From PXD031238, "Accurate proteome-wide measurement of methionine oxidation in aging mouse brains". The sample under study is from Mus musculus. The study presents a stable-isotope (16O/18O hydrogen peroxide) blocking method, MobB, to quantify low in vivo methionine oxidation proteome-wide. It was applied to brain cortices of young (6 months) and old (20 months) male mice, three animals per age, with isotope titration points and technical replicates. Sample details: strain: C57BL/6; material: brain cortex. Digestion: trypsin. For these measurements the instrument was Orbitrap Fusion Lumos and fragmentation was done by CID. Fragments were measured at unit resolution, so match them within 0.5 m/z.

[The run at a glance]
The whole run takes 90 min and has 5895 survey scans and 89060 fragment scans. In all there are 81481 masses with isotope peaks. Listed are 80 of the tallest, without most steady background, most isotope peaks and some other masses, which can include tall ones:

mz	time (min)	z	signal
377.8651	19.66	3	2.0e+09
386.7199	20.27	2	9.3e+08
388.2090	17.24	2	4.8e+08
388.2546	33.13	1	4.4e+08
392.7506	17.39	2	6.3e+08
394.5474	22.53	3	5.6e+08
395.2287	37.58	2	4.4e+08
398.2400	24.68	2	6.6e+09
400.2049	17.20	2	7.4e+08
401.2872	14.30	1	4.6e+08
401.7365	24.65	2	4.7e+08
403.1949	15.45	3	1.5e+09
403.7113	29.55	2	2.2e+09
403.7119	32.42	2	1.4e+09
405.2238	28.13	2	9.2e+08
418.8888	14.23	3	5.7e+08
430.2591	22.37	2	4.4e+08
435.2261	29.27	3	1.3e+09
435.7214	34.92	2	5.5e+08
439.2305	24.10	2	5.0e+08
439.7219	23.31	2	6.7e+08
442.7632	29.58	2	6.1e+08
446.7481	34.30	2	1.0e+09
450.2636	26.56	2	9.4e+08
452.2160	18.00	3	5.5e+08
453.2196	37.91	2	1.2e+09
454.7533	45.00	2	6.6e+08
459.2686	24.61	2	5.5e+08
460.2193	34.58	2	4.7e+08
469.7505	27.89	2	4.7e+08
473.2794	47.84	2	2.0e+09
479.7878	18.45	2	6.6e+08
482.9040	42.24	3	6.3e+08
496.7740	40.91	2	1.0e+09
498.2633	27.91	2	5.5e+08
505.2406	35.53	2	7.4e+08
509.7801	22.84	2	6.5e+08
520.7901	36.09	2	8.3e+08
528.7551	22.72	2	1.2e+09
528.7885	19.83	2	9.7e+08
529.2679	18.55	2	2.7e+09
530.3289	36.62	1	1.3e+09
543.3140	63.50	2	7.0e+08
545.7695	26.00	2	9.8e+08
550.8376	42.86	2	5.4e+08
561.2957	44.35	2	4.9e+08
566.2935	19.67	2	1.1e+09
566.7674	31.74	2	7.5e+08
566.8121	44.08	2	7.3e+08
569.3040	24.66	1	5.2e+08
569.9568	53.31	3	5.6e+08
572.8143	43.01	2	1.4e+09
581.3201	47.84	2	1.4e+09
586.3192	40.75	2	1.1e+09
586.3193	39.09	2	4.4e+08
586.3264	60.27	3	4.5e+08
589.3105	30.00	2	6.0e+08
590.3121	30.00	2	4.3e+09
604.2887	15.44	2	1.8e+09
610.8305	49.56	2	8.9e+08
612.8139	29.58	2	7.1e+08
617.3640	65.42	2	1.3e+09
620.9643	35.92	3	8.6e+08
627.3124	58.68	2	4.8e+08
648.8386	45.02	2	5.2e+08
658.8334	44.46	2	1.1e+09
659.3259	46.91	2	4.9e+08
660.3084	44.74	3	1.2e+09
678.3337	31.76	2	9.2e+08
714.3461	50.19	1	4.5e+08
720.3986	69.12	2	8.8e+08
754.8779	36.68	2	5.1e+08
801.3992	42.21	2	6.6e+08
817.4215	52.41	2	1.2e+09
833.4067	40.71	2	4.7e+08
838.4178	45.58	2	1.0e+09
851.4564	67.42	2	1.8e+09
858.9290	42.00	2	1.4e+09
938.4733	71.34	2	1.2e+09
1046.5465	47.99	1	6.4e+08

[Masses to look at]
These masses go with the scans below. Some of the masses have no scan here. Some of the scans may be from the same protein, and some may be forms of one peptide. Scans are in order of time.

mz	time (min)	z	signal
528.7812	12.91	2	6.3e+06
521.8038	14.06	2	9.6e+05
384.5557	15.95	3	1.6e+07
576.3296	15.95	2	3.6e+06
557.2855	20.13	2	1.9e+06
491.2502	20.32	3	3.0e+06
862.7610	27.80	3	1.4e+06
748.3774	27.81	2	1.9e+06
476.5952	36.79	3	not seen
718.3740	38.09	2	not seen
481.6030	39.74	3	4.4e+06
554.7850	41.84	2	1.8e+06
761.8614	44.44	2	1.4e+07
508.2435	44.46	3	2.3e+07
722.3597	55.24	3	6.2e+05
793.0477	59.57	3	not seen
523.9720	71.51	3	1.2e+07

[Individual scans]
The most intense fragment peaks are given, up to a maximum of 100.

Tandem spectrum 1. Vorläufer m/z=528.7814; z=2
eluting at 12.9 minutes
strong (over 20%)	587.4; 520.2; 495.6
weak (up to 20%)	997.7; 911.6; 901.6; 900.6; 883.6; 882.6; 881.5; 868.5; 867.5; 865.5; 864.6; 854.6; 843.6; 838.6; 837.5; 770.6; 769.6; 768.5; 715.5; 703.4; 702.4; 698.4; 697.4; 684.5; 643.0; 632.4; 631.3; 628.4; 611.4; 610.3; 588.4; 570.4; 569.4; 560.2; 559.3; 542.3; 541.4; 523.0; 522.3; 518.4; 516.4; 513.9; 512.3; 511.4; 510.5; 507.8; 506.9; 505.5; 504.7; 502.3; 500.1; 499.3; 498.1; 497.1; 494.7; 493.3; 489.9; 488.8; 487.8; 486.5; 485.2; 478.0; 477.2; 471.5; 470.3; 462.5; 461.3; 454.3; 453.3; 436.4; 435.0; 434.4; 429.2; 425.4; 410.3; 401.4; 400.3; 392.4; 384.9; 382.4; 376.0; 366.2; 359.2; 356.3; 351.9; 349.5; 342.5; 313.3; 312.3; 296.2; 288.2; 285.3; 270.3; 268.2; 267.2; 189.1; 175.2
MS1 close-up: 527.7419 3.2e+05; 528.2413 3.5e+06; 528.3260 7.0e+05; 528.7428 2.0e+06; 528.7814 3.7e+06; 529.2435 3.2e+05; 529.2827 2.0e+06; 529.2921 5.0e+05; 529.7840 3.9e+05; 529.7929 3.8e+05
Identified fragments: 175.2 -> y1; 470.3 -> y4; 541.4 -> y5; 628.4 -> y6; 715.5 -> y7; 843.6 -> y8; 900.6 -> y9; 516.4 -> b5; 587.4 -> b6; 684.5 -> b7; 882.6 -> b9; 453.3 -> y4-17; 610.3 -> y6-18; 697.4 -> y7-18; 570.4 -> b6-17; 864.6 -> b9-18; 865.5 -> b9-17; 854.6 -> a9; 520.2 -> p-18^2; 454.3 -> y4-17 13C; 588.4 -> b6 13C; 611.4 -> y6-18 13C; 883.6 -> b9 13C; 901.6 -> y9 13C
Candidates, best first:
1. RGQSSAPPTR | confident
From: MAP6 domain-containing protein 1 (Map6d1, Q14BB9)

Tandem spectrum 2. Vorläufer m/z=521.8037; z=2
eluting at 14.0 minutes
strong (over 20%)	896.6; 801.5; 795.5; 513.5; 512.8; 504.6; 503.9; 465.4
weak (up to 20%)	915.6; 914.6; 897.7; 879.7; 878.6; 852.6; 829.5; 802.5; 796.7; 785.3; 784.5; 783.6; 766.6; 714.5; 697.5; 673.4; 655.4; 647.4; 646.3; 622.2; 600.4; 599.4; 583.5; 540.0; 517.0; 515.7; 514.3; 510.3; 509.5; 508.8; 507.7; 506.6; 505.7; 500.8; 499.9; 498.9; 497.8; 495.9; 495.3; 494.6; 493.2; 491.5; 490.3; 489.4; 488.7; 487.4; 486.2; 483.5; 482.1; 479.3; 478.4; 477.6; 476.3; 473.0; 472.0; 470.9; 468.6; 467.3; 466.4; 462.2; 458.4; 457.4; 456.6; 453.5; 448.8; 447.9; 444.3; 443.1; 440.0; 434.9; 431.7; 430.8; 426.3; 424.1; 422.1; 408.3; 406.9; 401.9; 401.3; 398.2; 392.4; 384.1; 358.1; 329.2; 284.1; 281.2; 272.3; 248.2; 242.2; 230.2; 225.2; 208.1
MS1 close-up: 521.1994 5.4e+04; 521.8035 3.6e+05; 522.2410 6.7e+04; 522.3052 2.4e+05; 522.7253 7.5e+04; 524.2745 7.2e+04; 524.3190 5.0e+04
Identified fragments: 248.2 -> y2; 444.3 -> y4; 714.5 -> y6; 801.5 -> y7; 465.4 -> y8^2; 242.2 -> b2; 599.4 -> b5; 795.5 -> b7; 896.6 -> b8; 230.2 -> y2-18; 697.5 -> y6-17; 783.6 -> y7-18; 225.2 -> b2-17; 878.6 -> b8-18; 512.8 -> p-18^2; 796.7 -> b7 13C; 802.5 -> y7 13C; 879.7 -> b8-18 13C; 897.7 -> b8 13C
Candidates, best first:
1. LQSNRPVTK | confident
From: EG331392 protein (Gm5124, B2RQA0)

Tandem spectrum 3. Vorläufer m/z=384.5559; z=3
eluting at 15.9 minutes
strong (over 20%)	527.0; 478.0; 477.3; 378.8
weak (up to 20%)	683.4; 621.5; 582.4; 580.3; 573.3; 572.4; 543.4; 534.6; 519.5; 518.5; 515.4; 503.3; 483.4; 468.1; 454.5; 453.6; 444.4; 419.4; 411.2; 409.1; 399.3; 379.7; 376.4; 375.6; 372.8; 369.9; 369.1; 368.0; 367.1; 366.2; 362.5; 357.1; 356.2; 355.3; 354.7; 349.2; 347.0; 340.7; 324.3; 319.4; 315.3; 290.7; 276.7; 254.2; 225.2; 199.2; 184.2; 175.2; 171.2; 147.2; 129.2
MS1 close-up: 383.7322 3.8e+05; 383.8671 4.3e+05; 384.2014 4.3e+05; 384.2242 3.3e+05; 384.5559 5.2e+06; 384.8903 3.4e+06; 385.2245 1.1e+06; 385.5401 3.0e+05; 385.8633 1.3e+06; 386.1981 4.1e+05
Identified fragments: 315.3 -> y3; 444.4 -> y4; 572.4 -> y6; 399.3 -> y8^2; 477.3 -> y9^2; 527.0 -> y10^2; 199.2 -> b2; 355.3 -> b3; 290.7 -> b5^2; 319.4 -> b6^2; 419.4 -> b8^2; 171.2 -> a2; 378.8 -> p-18^3; 573.3 -> y6 13C
Candidates, best first:
1. VVRPQGAEPAK | confident
From: Calmodulin-regulated spectrin-associated protein 2 (Camsap2, Q8C1B1)

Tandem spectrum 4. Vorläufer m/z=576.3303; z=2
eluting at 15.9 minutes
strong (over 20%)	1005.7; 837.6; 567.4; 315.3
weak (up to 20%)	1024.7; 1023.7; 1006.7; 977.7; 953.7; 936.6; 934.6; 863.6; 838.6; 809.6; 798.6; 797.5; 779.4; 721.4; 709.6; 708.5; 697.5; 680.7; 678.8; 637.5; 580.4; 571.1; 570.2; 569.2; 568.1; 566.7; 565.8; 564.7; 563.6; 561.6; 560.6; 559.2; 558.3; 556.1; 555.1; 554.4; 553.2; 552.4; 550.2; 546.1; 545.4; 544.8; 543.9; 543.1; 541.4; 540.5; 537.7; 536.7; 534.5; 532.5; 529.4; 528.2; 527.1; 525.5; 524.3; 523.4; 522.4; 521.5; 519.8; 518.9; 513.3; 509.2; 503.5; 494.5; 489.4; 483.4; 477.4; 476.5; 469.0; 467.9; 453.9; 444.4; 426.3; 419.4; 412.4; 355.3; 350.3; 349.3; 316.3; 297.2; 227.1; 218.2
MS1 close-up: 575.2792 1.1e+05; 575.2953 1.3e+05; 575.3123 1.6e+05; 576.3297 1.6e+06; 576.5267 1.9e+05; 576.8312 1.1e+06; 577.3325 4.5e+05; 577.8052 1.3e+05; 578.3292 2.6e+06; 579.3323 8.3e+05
Same neutral mass as scan 3, in a different charge state and at about the same time. Shared peaks include that scan's b3, y3 and y9^2.
Identified fragments: 218.2 -> y2; 315.3 -> y3; 797.5 -> y8; 477.4 -> y9^2; 355.3 -> b3; 580.4 -> b5; 708.5 -> b7; 837.6 -> b8; 1005.7 -> b10; 297.2 -> y3-18; 426.3 -> y4-18; 554.4 -> y6-18; 809.6 -> a8; 977.7 -> a10; 567.4 -> p-18^2; 709.6 -> b7 13C; 798.6 -> y8 13C; 838.6 -> b8 13C; 1006.7 -> b10 13C
Candidates, best first:
1. VVRPQGAEPAK | confident
From: Calmodulin-regulated spectrin-associated protein 2 (Camsap2, Q8C1B1)

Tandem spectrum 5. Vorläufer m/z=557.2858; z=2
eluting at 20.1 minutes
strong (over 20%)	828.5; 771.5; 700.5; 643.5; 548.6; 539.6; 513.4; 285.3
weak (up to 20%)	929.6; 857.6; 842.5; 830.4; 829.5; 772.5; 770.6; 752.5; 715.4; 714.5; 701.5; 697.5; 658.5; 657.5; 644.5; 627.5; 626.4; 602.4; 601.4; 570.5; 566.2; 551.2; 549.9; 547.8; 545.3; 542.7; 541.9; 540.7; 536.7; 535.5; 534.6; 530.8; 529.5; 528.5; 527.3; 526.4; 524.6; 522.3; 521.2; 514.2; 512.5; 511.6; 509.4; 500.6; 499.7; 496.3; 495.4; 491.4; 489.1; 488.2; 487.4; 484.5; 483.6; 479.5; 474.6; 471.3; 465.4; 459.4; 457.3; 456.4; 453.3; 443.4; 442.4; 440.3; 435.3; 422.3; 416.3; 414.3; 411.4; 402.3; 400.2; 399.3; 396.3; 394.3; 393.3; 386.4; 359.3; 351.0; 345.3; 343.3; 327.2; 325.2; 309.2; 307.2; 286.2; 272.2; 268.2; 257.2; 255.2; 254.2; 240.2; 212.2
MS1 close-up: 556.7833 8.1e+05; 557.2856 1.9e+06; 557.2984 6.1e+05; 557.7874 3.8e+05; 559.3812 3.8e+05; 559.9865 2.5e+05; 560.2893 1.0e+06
Identified fragments: 345.3 -> y3; 402.3 -> y4; 459.4 -> y5; 643.5 -> y7; 700.5 -> y8; 771.5 -> y9; 842.5 -> y10; 929.6 -> y11; 272.2 -> b3; 343.3 -> b4; 414.3 -> b5; 471.3 -> b6; 626.4 -> y7-17; 254.2 -> b3-18; 325.2 -> b4-18; 396.3 -> b5-18; 453.3 -> b6-18; 548.6 -> p-18^2; 644.5 -> y7 13C; 701.5 -> y8 13C; 772.5 -> y9 13C
Candidates, best first:
1. SPSAAGPSGGGLR | confident
From: Sphingosine 1-phosphate receptor 5 (S1pr5, Q91X56)

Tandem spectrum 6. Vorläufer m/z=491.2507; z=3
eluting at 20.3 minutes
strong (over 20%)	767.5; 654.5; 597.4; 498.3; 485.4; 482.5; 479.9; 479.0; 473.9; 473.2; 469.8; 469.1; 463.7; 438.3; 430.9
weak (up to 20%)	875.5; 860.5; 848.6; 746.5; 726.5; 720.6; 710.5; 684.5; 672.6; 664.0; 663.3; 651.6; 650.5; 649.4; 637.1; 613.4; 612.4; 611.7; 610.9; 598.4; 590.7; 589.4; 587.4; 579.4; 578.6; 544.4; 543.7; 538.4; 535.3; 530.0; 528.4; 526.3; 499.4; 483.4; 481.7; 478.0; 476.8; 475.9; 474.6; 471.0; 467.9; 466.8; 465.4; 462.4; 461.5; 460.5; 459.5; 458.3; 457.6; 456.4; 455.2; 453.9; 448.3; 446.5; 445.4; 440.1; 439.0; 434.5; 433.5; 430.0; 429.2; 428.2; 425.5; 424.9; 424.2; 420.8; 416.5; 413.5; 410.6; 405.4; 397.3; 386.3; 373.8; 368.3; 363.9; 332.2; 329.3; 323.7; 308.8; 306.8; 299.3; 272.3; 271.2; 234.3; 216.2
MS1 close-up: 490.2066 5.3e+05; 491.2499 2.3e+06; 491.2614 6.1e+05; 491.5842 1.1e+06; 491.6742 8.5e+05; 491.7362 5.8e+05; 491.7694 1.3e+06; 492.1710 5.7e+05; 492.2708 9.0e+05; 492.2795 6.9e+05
Identified fragments: 234.3 -> y2; 397.3 -> y3; 498.3 -> y4; 597.4 -> y5; 299.3 -> b3; 386.3 -> b4; 612.4 -> b6; 306.8 -> b6^2; 216.2 -> y2-18; 368.3 -> b4-18; 465.4 -> b5-18; 363.9 -> b7^2 or y6-18^2; 499.4 -> y4 13C; 598.4 -> y5 13C; 613.4 -> b6 13C
Candidates, best first:
1. KAVSPENM[Oxidation]VTYSK as its M+2 isotope | confident
From: OX-2 membrane glycoprotein (Cd200, O54901)

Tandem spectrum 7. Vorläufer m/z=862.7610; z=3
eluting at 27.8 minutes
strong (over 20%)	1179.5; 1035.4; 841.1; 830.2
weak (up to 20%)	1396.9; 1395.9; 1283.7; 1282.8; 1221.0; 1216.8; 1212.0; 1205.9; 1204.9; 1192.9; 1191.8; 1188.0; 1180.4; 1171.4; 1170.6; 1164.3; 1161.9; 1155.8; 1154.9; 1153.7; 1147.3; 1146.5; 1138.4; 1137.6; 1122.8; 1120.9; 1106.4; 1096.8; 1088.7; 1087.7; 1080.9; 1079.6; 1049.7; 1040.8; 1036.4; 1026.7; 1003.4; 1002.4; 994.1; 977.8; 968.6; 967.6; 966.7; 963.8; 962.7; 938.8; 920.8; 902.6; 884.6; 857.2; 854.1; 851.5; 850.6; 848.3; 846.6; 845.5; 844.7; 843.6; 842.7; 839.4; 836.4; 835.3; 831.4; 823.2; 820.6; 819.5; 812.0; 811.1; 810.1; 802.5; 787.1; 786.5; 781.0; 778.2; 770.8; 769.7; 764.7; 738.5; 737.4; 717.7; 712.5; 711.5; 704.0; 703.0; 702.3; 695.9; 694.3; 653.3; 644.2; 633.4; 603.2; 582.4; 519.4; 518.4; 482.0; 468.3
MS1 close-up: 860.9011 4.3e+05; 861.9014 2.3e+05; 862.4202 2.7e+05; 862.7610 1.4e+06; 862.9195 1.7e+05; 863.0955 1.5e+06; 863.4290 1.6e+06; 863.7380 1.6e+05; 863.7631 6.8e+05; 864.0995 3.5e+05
Identified fragments: 518.4 -> y5; 633.4 -> y6; 819.5 -> y8; 711.5 -> b6; 1191.8 -> b11; 653.3 -> b12^2; 717.7 -> b13^2; 966.7 -> b9 or y9; 519.4 -> y5 13C; 712.5 -> b6 13C; 820.6 -> y8 13C; 1192.9 -> b11 13C
Candidates, best first:
1. TQPVREPSAPKLEGQM[Oxidation]GEDGNSIK as its M+2 isotope | confident
From: Neural cell adhesion molecule 1 (Ncam1, P13595)

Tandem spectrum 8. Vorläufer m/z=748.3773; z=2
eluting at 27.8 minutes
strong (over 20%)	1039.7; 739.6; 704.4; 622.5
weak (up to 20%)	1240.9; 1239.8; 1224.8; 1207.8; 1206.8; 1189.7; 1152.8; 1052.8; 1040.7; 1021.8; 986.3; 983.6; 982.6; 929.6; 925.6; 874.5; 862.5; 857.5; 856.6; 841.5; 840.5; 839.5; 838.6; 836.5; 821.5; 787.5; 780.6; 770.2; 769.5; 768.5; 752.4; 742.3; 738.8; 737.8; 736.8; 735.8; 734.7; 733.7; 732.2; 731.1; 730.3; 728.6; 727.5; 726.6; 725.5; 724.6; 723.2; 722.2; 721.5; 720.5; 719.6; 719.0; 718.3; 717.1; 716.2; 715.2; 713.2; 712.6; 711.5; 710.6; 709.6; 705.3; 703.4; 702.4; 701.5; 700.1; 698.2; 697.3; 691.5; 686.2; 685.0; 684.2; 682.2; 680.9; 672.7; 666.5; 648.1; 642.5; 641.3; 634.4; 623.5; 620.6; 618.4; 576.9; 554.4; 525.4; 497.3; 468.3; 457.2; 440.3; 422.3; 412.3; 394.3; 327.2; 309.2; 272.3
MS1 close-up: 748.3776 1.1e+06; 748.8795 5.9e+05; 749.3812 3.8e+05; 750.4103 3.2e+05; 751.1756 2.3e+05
Identified fragments: 272.3 -> y2; 622.5 -> y6; 709.6 -> y7; 838.6 -> y8; 925.6 -> y9; 982.6 -> y10; 1039.7 -> y11; 576.9 -> y12^2; 1239.8 -> y13; 787.5 -> b8; 874.5 -> b9; 1224.8 -> b13; 327.2 -> b3-17; 440.3 -> b4-17; 497.3 -> b5-17; 554.4 -> b6-17; 856.6 -> b9-18; 857.5 -> b9-17; 1207.8 -> b13-17; 739.6 -> p-18^2; 623.5 -> y6 13C; 710.6 -> y7 13C; 983.6 -> y10 13C; 1040.7 -> y11 13C; 1240.9 -> y13 13C
Candidates, best first:
1. QQSLGGSESPGPVPR | confident
From: FHF complex subunit HOOK-interacting protein 1B (Fhip1b, Q3U2I3)

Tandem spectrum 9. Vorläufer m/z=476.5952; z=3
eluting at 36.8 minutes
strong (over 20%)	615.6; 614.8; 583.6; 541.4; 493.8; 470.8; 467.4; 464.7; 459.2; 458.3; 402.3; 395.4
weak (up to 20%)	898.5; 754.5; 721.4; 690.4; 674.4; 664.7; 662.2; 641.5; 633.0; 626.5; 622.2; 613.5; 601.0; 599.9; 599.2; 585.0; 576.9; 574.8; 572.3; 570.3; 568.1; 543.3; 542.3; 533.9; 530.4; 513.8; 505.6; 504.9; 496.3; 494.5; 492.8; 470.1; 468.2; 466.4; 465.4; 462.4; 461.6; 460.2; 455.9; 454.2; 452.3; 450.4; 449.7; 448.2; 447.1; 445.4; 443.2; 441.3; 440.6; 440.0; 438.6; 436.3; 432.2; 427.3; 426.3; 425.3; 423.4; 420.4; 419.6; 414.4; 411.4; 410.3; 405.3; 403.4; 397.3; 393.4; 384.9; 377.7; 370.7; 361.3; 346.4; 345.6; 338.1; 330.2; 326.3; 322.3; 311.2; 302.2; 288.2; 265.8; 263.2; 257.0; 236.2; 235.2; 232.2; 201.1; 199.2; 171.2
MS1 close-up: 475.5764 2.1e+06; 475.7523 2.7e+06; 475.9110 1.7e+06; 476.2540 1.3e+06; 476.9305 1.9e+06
Identified fragments: 530.4 -> y5; 458.3 -> y9^2; 583.6 -> y11^2; 263.2 -> b2; 754.5 -> b6; 470.8 -> p-18^3
Candidates, best first:
1. YVLHIQGSQGIGR | confident
From: Sodium-dependent proline transporter (Slc6a7, Q6PGE7)

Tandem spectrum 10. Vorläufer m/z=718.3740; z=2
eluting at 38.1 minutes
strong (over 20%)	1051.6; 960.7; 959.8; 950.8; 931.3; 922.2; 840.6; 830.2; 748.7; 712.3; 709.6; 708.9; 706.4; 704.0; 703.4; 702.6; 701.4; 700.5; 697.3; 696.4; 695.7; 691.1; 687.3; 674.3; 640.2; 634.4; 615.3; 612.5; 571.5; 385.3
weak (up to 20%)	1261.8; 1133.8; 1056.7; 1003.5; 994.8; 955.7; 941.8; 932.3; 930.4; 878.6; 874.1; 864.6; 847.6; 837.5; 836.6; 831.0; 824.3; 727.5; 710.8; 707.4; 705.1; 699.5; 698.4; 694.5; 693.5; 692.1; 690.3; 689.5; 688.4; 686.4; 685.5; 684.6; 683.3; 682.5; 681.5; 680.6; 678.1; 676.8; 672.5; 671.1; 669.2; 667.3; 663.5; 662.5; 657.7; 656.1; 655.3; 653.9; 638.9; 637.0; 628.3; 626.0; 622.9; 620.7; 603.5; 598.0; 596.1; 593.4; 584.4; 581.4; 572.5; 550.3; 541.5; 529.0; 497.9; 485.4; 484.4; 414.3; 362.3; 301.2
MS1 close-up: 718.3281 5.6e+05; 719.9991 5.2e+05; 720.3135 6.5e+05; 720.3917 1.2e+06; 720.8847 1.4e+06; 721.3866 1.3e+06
Identified fragments: 385.3 -> y3; 484.4 -> y4; 612.5 -> y5; 727.5 -> y6; 840.6 -> y7; 955.7 -> y8; 1056.7 -> y9; 529.0 -> y9^2; 593.4 -> y10^2; 637.0 -> y11^2; 824.3 -> b7; 1051.6 -> b9; 1261.8 -> b11; 362.3 -> b3-18; 709.6 -> p-18^2
Candidates, best first:
1. YSETDLDKVPLR | confident
From: PH and SEC7 domain-containing protein 1 (Psd, Q5DTT2)

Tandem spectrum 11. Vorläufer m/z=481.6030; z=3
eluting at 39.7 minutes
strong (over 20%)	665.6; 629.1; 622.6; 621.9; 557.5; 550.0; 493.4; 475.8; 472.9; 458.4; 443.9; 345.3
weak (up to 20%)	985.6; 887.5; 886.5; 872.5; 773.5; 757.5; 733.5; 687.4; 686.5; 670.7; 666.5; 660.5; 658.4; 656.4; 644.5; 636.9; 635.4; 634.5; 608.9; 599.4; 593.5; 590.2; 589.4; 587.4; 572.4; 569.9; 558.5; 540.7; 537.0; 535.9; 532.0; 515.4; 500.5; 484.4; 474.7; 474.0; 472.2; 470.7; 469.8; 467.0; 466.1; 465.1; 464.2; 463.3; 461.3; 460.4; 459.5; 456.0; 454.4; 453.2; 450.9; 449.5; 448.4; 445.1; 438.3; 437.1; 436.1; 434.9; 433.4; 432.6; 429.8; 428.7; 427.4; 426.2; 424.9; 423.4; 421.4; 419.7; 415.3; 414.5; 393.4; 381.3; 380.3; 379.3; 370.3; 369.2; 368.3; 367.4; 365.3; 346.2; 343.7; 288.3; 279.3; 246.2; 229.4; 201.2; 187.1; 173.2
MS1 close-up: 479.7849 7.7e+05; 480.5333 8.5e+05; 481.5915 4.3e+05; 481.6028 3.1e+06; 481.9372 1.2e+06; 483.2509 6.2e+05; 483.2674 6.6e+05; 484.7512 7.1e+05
Identified fragments: 246.2 -> y2; 345.3 -> y3; 458.4 -> y4; 557.5 -> y5; 279.3 -> y5^2; 686.5 -> y6; 393.4 -> y7^2; 535.9 -> y9^2; 593.5 -> y10^2; 621.9 -> y11^2; 665.6 -> y12^2; 201.2 -> b2; 658.4 -> b6; 757.5 -> b7; 379.3 -> b7^2; 886.5 -> b8; 443.9 -> b8^2; 985.6 -> b9; 493.4 -> b9^2; 550.0 -> b10^2; 599.4 -> b11^2; 475.8 -> p-18^3; 459.5 -> y4 13C; 558.5 -> y5 13C; 687.4 -> y6 13C; 887.5 -> b8 13C
Candidates, best first:
1. LSGDREVEVLVAR | confident
From: Brevican core protein (Bcan, Q61361)

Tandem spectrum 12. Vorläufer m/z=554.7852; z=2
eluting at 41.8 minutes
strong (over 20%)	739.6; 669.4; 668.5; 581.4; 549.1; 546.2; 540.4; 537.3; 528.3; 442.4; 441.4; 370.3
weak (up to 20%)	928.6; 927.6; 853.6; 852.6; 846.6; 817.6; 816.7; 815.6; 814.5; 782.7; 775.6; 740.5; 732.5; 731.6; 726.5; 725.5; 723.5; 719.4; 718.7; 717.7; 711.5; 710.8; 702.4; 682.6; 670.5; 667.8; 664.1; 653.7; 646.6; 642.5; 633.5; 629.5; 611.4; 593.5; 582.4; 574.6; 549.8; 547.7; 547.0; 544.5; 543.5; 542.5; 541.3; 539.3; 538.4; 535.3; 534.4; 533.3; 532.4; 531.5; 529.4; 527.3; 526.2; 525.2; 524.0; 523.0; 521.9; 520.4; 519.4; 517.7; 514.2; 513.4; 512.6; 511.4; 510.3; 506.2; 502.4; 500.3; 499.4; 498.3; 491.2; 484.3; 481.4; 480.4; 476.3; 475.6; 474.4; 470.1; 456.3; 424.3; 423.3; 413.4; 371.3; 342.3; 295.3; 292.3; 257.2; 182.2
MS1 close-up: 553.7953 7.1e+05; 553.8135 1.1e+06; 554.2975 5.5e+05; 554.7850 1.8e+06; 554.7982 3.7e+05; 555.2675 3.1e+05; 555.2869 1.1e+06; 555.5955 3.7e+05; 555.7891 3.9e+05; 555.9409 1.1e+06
Identified fragments: 182.2 -> y1; 295.3 -> y2; 480.4 -> y4; 581.4 -> y5; 668.5 -> y6; 739.6 -> y7; 852.6 -> y8; 257.2 -> b3; 370.3 -> b4; 441.4 -> b5; 528.3 -> b6; 629.5 -> b7; 814.5 -> b9; 927.6 -> b10; 424.3 -> b5-17; 510.3 -> b6-18; 511.4 -> b6-17; 611.4 -> b7-18; 342.3 -> a4; 546.2 -> p-18^2; 371.3 -> b4 13C; 442.4 -> b5 13C; 481.4 -> y4 13C; 529.4 -> b6 13C; 582.4 -> y5 13C; 669.4 -> y6 13C; 740.5 -> y7 13C; 815.6 -> b9 13C; 853.6 -> y8 13C; 928.6 -> b10 13C
Candidates, best first:
1. GAQIASTGQLY | confident
From: Brevican core protein (Bcan, Q61361)

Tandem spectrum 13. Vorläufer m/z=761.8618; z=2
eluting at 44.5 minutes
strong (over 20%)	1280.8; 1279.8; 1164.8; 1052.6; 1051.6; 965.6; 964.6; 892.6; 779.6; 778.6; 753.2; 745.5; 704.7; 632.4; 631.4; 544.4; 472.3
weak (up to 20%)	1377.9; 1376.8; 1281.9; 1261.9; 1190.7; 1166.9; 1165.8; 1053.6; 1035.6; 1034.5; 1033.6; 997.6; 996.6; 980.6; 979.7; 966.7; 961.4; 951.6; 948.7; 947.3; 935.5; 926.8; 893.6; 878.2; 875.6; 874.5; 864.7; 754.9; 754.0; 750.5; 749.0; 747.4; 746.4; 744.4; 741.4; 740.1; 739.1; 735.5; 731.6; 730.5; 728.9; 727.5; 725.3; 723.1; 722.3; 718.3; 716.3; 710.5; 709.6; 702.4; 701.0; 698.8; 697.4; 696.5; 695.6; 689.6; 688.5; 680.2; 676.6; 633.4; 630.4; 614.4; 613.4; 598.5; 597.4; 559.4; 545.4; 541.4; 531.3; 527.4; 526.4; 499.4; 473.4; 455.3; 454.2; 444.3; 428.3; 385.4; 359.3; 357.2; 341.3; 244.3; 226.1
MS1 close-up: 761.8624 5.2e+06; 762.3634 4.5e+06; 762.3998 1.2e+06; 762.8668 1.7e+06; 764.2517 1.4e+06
Identified fragments: 544.4 -> y5; 631.4 -> y6; 778.6 -> y7; 964.6 -> y8; 1051.6 -> y9; 1164.8 -> y10; 1279.8 -> y11; 704.7 -> y12^2; 244.3 -> b2; 359.3 -> b3; 472.3 -> b4; 559.4 -> b5; 745.5 -> b6; 892.6 -> b7; 979.7 -> b8; 1190.7 -> b10; 1376.8 -> b12; 613.4 -> y6-18; 1033.6 -> y9-18; 1034.5 -> y9-17; 226.1 -> b2-18; 341.3 -> b3-18; 541.4 -> b5-18; 727.5 -> b6-18; 874.5 -> b7-18; 444.3 -> a4; 531.3 -> a5; 951.6 -> a8; 753.2 -> p-18^2; 473.4 -> b4 13C; 545.4 -> y5 13C; 632.4 -> y6 13C; 746.4 -> b6 13C; 779.6 -> y7 13C; 893.6 -> b7 13C; 965.6 -> y8 13C; 980.6 -> b8 13C; 1035.6 -> y9-17 13C; 1052.6 -> y9 13C; 1165.8 -> y10 13C; 1280.8 -> y11 13C; 1377.9 -> b12 13C
Candidates, best first:
1. DKDISWFSPNGEK | confident
From: Neural cell adhesion molecule 1 (Ncam1, P13595)

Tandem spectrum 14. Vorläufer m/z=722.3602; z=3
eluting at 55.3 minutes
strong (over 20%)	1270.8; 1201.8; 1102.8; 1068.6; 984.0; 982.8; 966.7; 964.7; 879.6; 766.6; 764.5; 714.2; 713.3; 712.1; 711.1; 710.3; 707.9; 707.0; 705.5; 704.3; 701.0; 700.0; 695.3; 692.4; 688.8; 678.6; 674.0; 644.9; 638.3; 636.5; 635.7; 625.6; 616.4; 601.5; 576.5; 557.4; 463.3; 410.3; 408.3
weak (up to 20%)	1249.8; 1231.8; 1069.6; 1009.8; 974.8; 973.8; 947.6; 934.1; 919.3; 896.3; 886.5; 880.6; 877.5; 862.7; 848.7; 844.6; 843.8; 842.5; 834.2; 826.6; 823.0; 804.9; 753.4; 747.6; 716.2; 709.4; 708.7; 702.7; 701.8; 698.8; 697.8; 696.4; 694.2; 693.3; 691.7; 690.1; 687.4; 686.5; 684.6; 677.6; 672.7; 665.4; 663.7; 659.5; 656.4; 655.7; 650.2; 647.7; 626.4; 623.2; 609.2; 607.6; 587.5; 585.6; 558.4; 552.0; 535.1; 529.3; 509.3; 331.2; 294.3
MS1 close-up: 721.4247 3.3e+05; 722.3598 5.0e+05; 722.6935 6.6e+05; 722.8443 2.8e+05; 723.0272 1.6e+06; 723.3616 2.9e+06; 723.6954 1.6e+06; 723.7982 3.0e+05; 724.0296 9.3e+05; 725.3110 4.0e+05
Identified fragments: 294.3 -> y2; 408.3 -> y3; 636.5 -> y5; 764.5 -> y6; 964.7 -> y8; 862.7 -> y15^2; 919.3 -> y16^2; 557.4 -> b5; 844.6 -> b8; 552.0 -> b10^2; 1201.8 -> b11; 601.5 -> b11^2; 644.9 -> b12^2; 823.0 -> b15^2; 879.6 -> b16^2; 947.6 -> y8-17; 826.6 -> b8-18; 692.4 -> b13-18^2; 558.4 -> b5 13C
Candidates, best first:
1. VTQLDSTVEEVSLQDINM[Oxidation]K | confident
From: Actin-binding protein WASF3 (Wasf3, Q8VHI6)

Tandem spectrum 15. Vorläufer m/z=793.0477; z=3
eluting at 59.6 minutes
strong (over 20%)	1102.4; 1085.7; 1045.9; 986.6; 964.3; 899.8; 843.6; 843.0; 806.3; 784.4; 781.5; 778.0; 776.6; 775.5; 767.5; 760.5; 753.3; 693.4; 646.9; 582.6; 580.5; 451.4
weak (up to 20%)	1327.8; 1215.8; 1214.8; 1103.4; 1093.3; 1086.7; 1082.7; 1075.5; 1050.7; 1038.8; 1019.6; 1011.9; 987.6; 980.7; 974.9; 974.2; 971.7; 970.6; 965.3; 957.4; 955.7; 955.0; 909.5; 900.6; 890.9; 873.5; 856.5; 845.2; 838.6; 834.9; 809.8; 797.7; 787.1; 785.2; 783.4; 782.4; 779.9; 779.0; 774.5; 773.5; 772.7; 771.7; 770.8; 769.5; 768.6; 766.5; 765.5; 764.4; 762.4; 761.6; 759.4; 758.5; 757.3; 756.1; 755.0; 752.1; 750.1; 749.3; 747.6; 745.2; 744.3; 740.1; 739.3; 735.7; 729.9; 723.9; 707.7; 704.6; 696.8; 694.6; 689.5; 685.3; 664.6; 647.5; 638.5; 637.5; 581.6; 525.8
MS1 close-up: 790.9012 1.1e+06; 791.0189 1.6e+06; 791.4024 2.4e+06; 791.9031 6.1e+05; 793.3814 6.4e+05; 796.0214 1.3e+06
Identified fragments: 451.4 -> y3; 580.5 -> y4; 693.4 -> y5; 856.5 -> y6; 970.6 -> y7; 1085.7 -> y8; 1214.8 -> y9; 1327.8 -> y10; 664.6 -> y10^2; 806.3 -> y13^2; 767.5 -> b7; 525.8 -> b10^2; 582.6 -> b11^2; 646.9 -> b12^2; 704.6 -> b13^2; 843.0 -> b15^2; 899.8 -> b16^2; 964.3 -> b17^2; 1045.9 -> b18^2; 1102.4 -> b19^2; 838.6 -> y6-18; 581.6 -> y4 13C; 694.6 -> y5 13C; 768.6 -> b7 13C; 1086.7 -> y8 13C; 1215.8 -> y9 13C
Candidates, best first:
1. RPSPAEEPGELEDNYLEYLR | confident
From: FHF complex subunit HOOK-interacting protein 1B (Fhip1b, Q3U2I3)

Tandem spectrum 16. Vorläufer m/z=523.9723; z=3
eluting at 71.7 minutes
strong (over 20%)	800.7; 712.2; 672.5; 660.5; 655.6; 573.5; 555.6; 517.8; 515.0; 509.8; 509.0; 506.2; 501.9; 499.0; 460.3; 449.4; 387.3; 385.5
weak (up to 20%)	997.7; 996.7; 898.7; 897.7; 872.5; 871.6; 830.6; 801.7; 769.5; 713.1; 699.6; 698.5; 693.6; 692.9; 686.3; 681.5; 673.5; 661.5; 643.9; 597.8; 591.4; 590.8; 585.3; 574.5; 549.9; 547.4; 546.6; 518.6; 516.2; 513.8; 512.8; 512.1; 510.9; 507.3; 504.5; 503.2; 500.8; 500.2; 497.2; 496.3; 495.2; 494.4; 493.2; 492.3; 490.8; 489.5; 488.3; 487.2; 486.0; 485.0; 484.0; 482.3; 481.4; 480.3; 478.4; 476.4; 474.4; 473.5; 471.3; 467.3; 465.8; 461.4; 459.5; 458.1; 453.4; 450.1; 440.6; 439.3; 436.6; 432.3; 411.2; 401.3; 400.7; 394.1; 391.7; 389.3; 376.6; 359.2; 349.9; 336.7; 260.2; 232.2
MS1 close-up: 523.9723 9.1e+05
Identified fragments: 260.2 -> y2; 389.3 -> y3; 460.3 -> y4; 573.5 -> y5; 672.5 -> y6; 800.7 -> y7; 400.7 -> y7^2; 871.6 -> y8; 436.6 -> y8^2; 493.2 -> y9^2; 549.9 -> y10^2; 692.9 -> y13^2; 471.3 -> b5; 585.3 -> b6; 698.5 -> b7; 349.9 -> b7^2; 769.5 -> b8; 385.5 -> b8^2; 897.7 -> b9; 449.4 -> b9^2; 996.7 -> b10; 499.0 -> b10^2; 555.6 -> b11^2; 655.6 -> b13^2; 712.2 -> b14^2; 517.8 -> p-18^3; 461.4 -> y4 13C; 574.5 -> y5 13C; 673.5 -> y6 13C; 699.6 -> b7 13C; 801.7 -> y7 13C; 872.5 -> y8 13C; 898.7 -> b9 13C; 997.7 -> b10 13C
Candidates, best first:
1. LASQANIAQVLAELK as its M+1 isotope | probable
2. MTPLQKAQVVDLVK | unlikely
More than one peptide fits the precursor and some of the fragments.
From: AP-2 complex subunit beta (Ap2b1, Q9DBG3) (or a close relative)

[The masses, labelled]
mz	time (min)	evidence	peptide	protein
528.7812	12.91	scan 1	RGQSSAPPTR	Map6d1
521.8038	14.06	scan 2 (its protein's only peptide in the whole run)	LQSNRPVTK	EG331392 protein (B2RQA0) (rests on one peptide)
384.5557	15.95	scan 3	VVRPQGAEPAK	Camsap2
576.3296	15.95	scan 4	VVRPQGAEPAK	Camsap2
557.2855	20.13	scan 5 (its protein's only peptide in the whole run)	SPSAAGPSGGGLR	S1pr5 (rests on one peptide)
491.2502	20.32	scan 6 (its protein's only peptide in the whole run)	KAVSPENM[Oxidation]VTYSK as its M+2 isotope	Cd200 (rests on one peptide)
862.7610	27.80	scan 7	TQPVREPSAPKLEGQM[Oxidation]GEDGNSIK as its M+2 isotope	Ncam1
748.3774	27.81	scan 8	QQSLGGSESPGPVPR	Fhip1b
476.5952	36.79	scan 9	YVLHIQGSQGIGR	Slc6a7
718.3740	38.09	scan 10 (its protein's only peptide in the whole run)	YSETDLDKVPLR	Psd (rests on one peptide)
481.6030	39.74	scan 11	LSGDREVEVLVAR	Bcan
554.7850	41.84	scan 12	GAQIASTGQLY	Bcan
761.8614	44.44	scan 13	DKDISWFSPNGEK	Ncam1
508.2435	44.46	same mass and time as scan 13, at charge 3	DKDISWFSPNGEK	Ncam1
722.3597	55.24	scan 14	VTQLDSTVEEVSLQDINM[Oxidation]K	Wasf3
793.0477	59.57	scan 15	RPSPAEEPGELEDNYLEYLR	Fhip1b
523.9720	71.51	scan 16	LASQANIAQVLAELK as its M+1 isotope	Ap2b1 (or a close relative)

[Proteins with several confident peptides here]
- Scans 7 and 13: 2 peptides of Neural cell adhesion molecule 1 (Ncam1, P13595). These scans cover residues 49-61 and 596-619 of its 1115 residues.
- Scans 8 and 15: 2 peptides of FHF complex subunit HOOK-interacting protein 1B (Fhip1b, Q3U2I3). These scans cover residues 508-522 and 537-556 of its 975 residues.
- Scans 11 and 12: 2 peptides of Brevican core protein (Bcan, Q61361). These scans cover residues 81-93 and 280-290 of its 883 residues.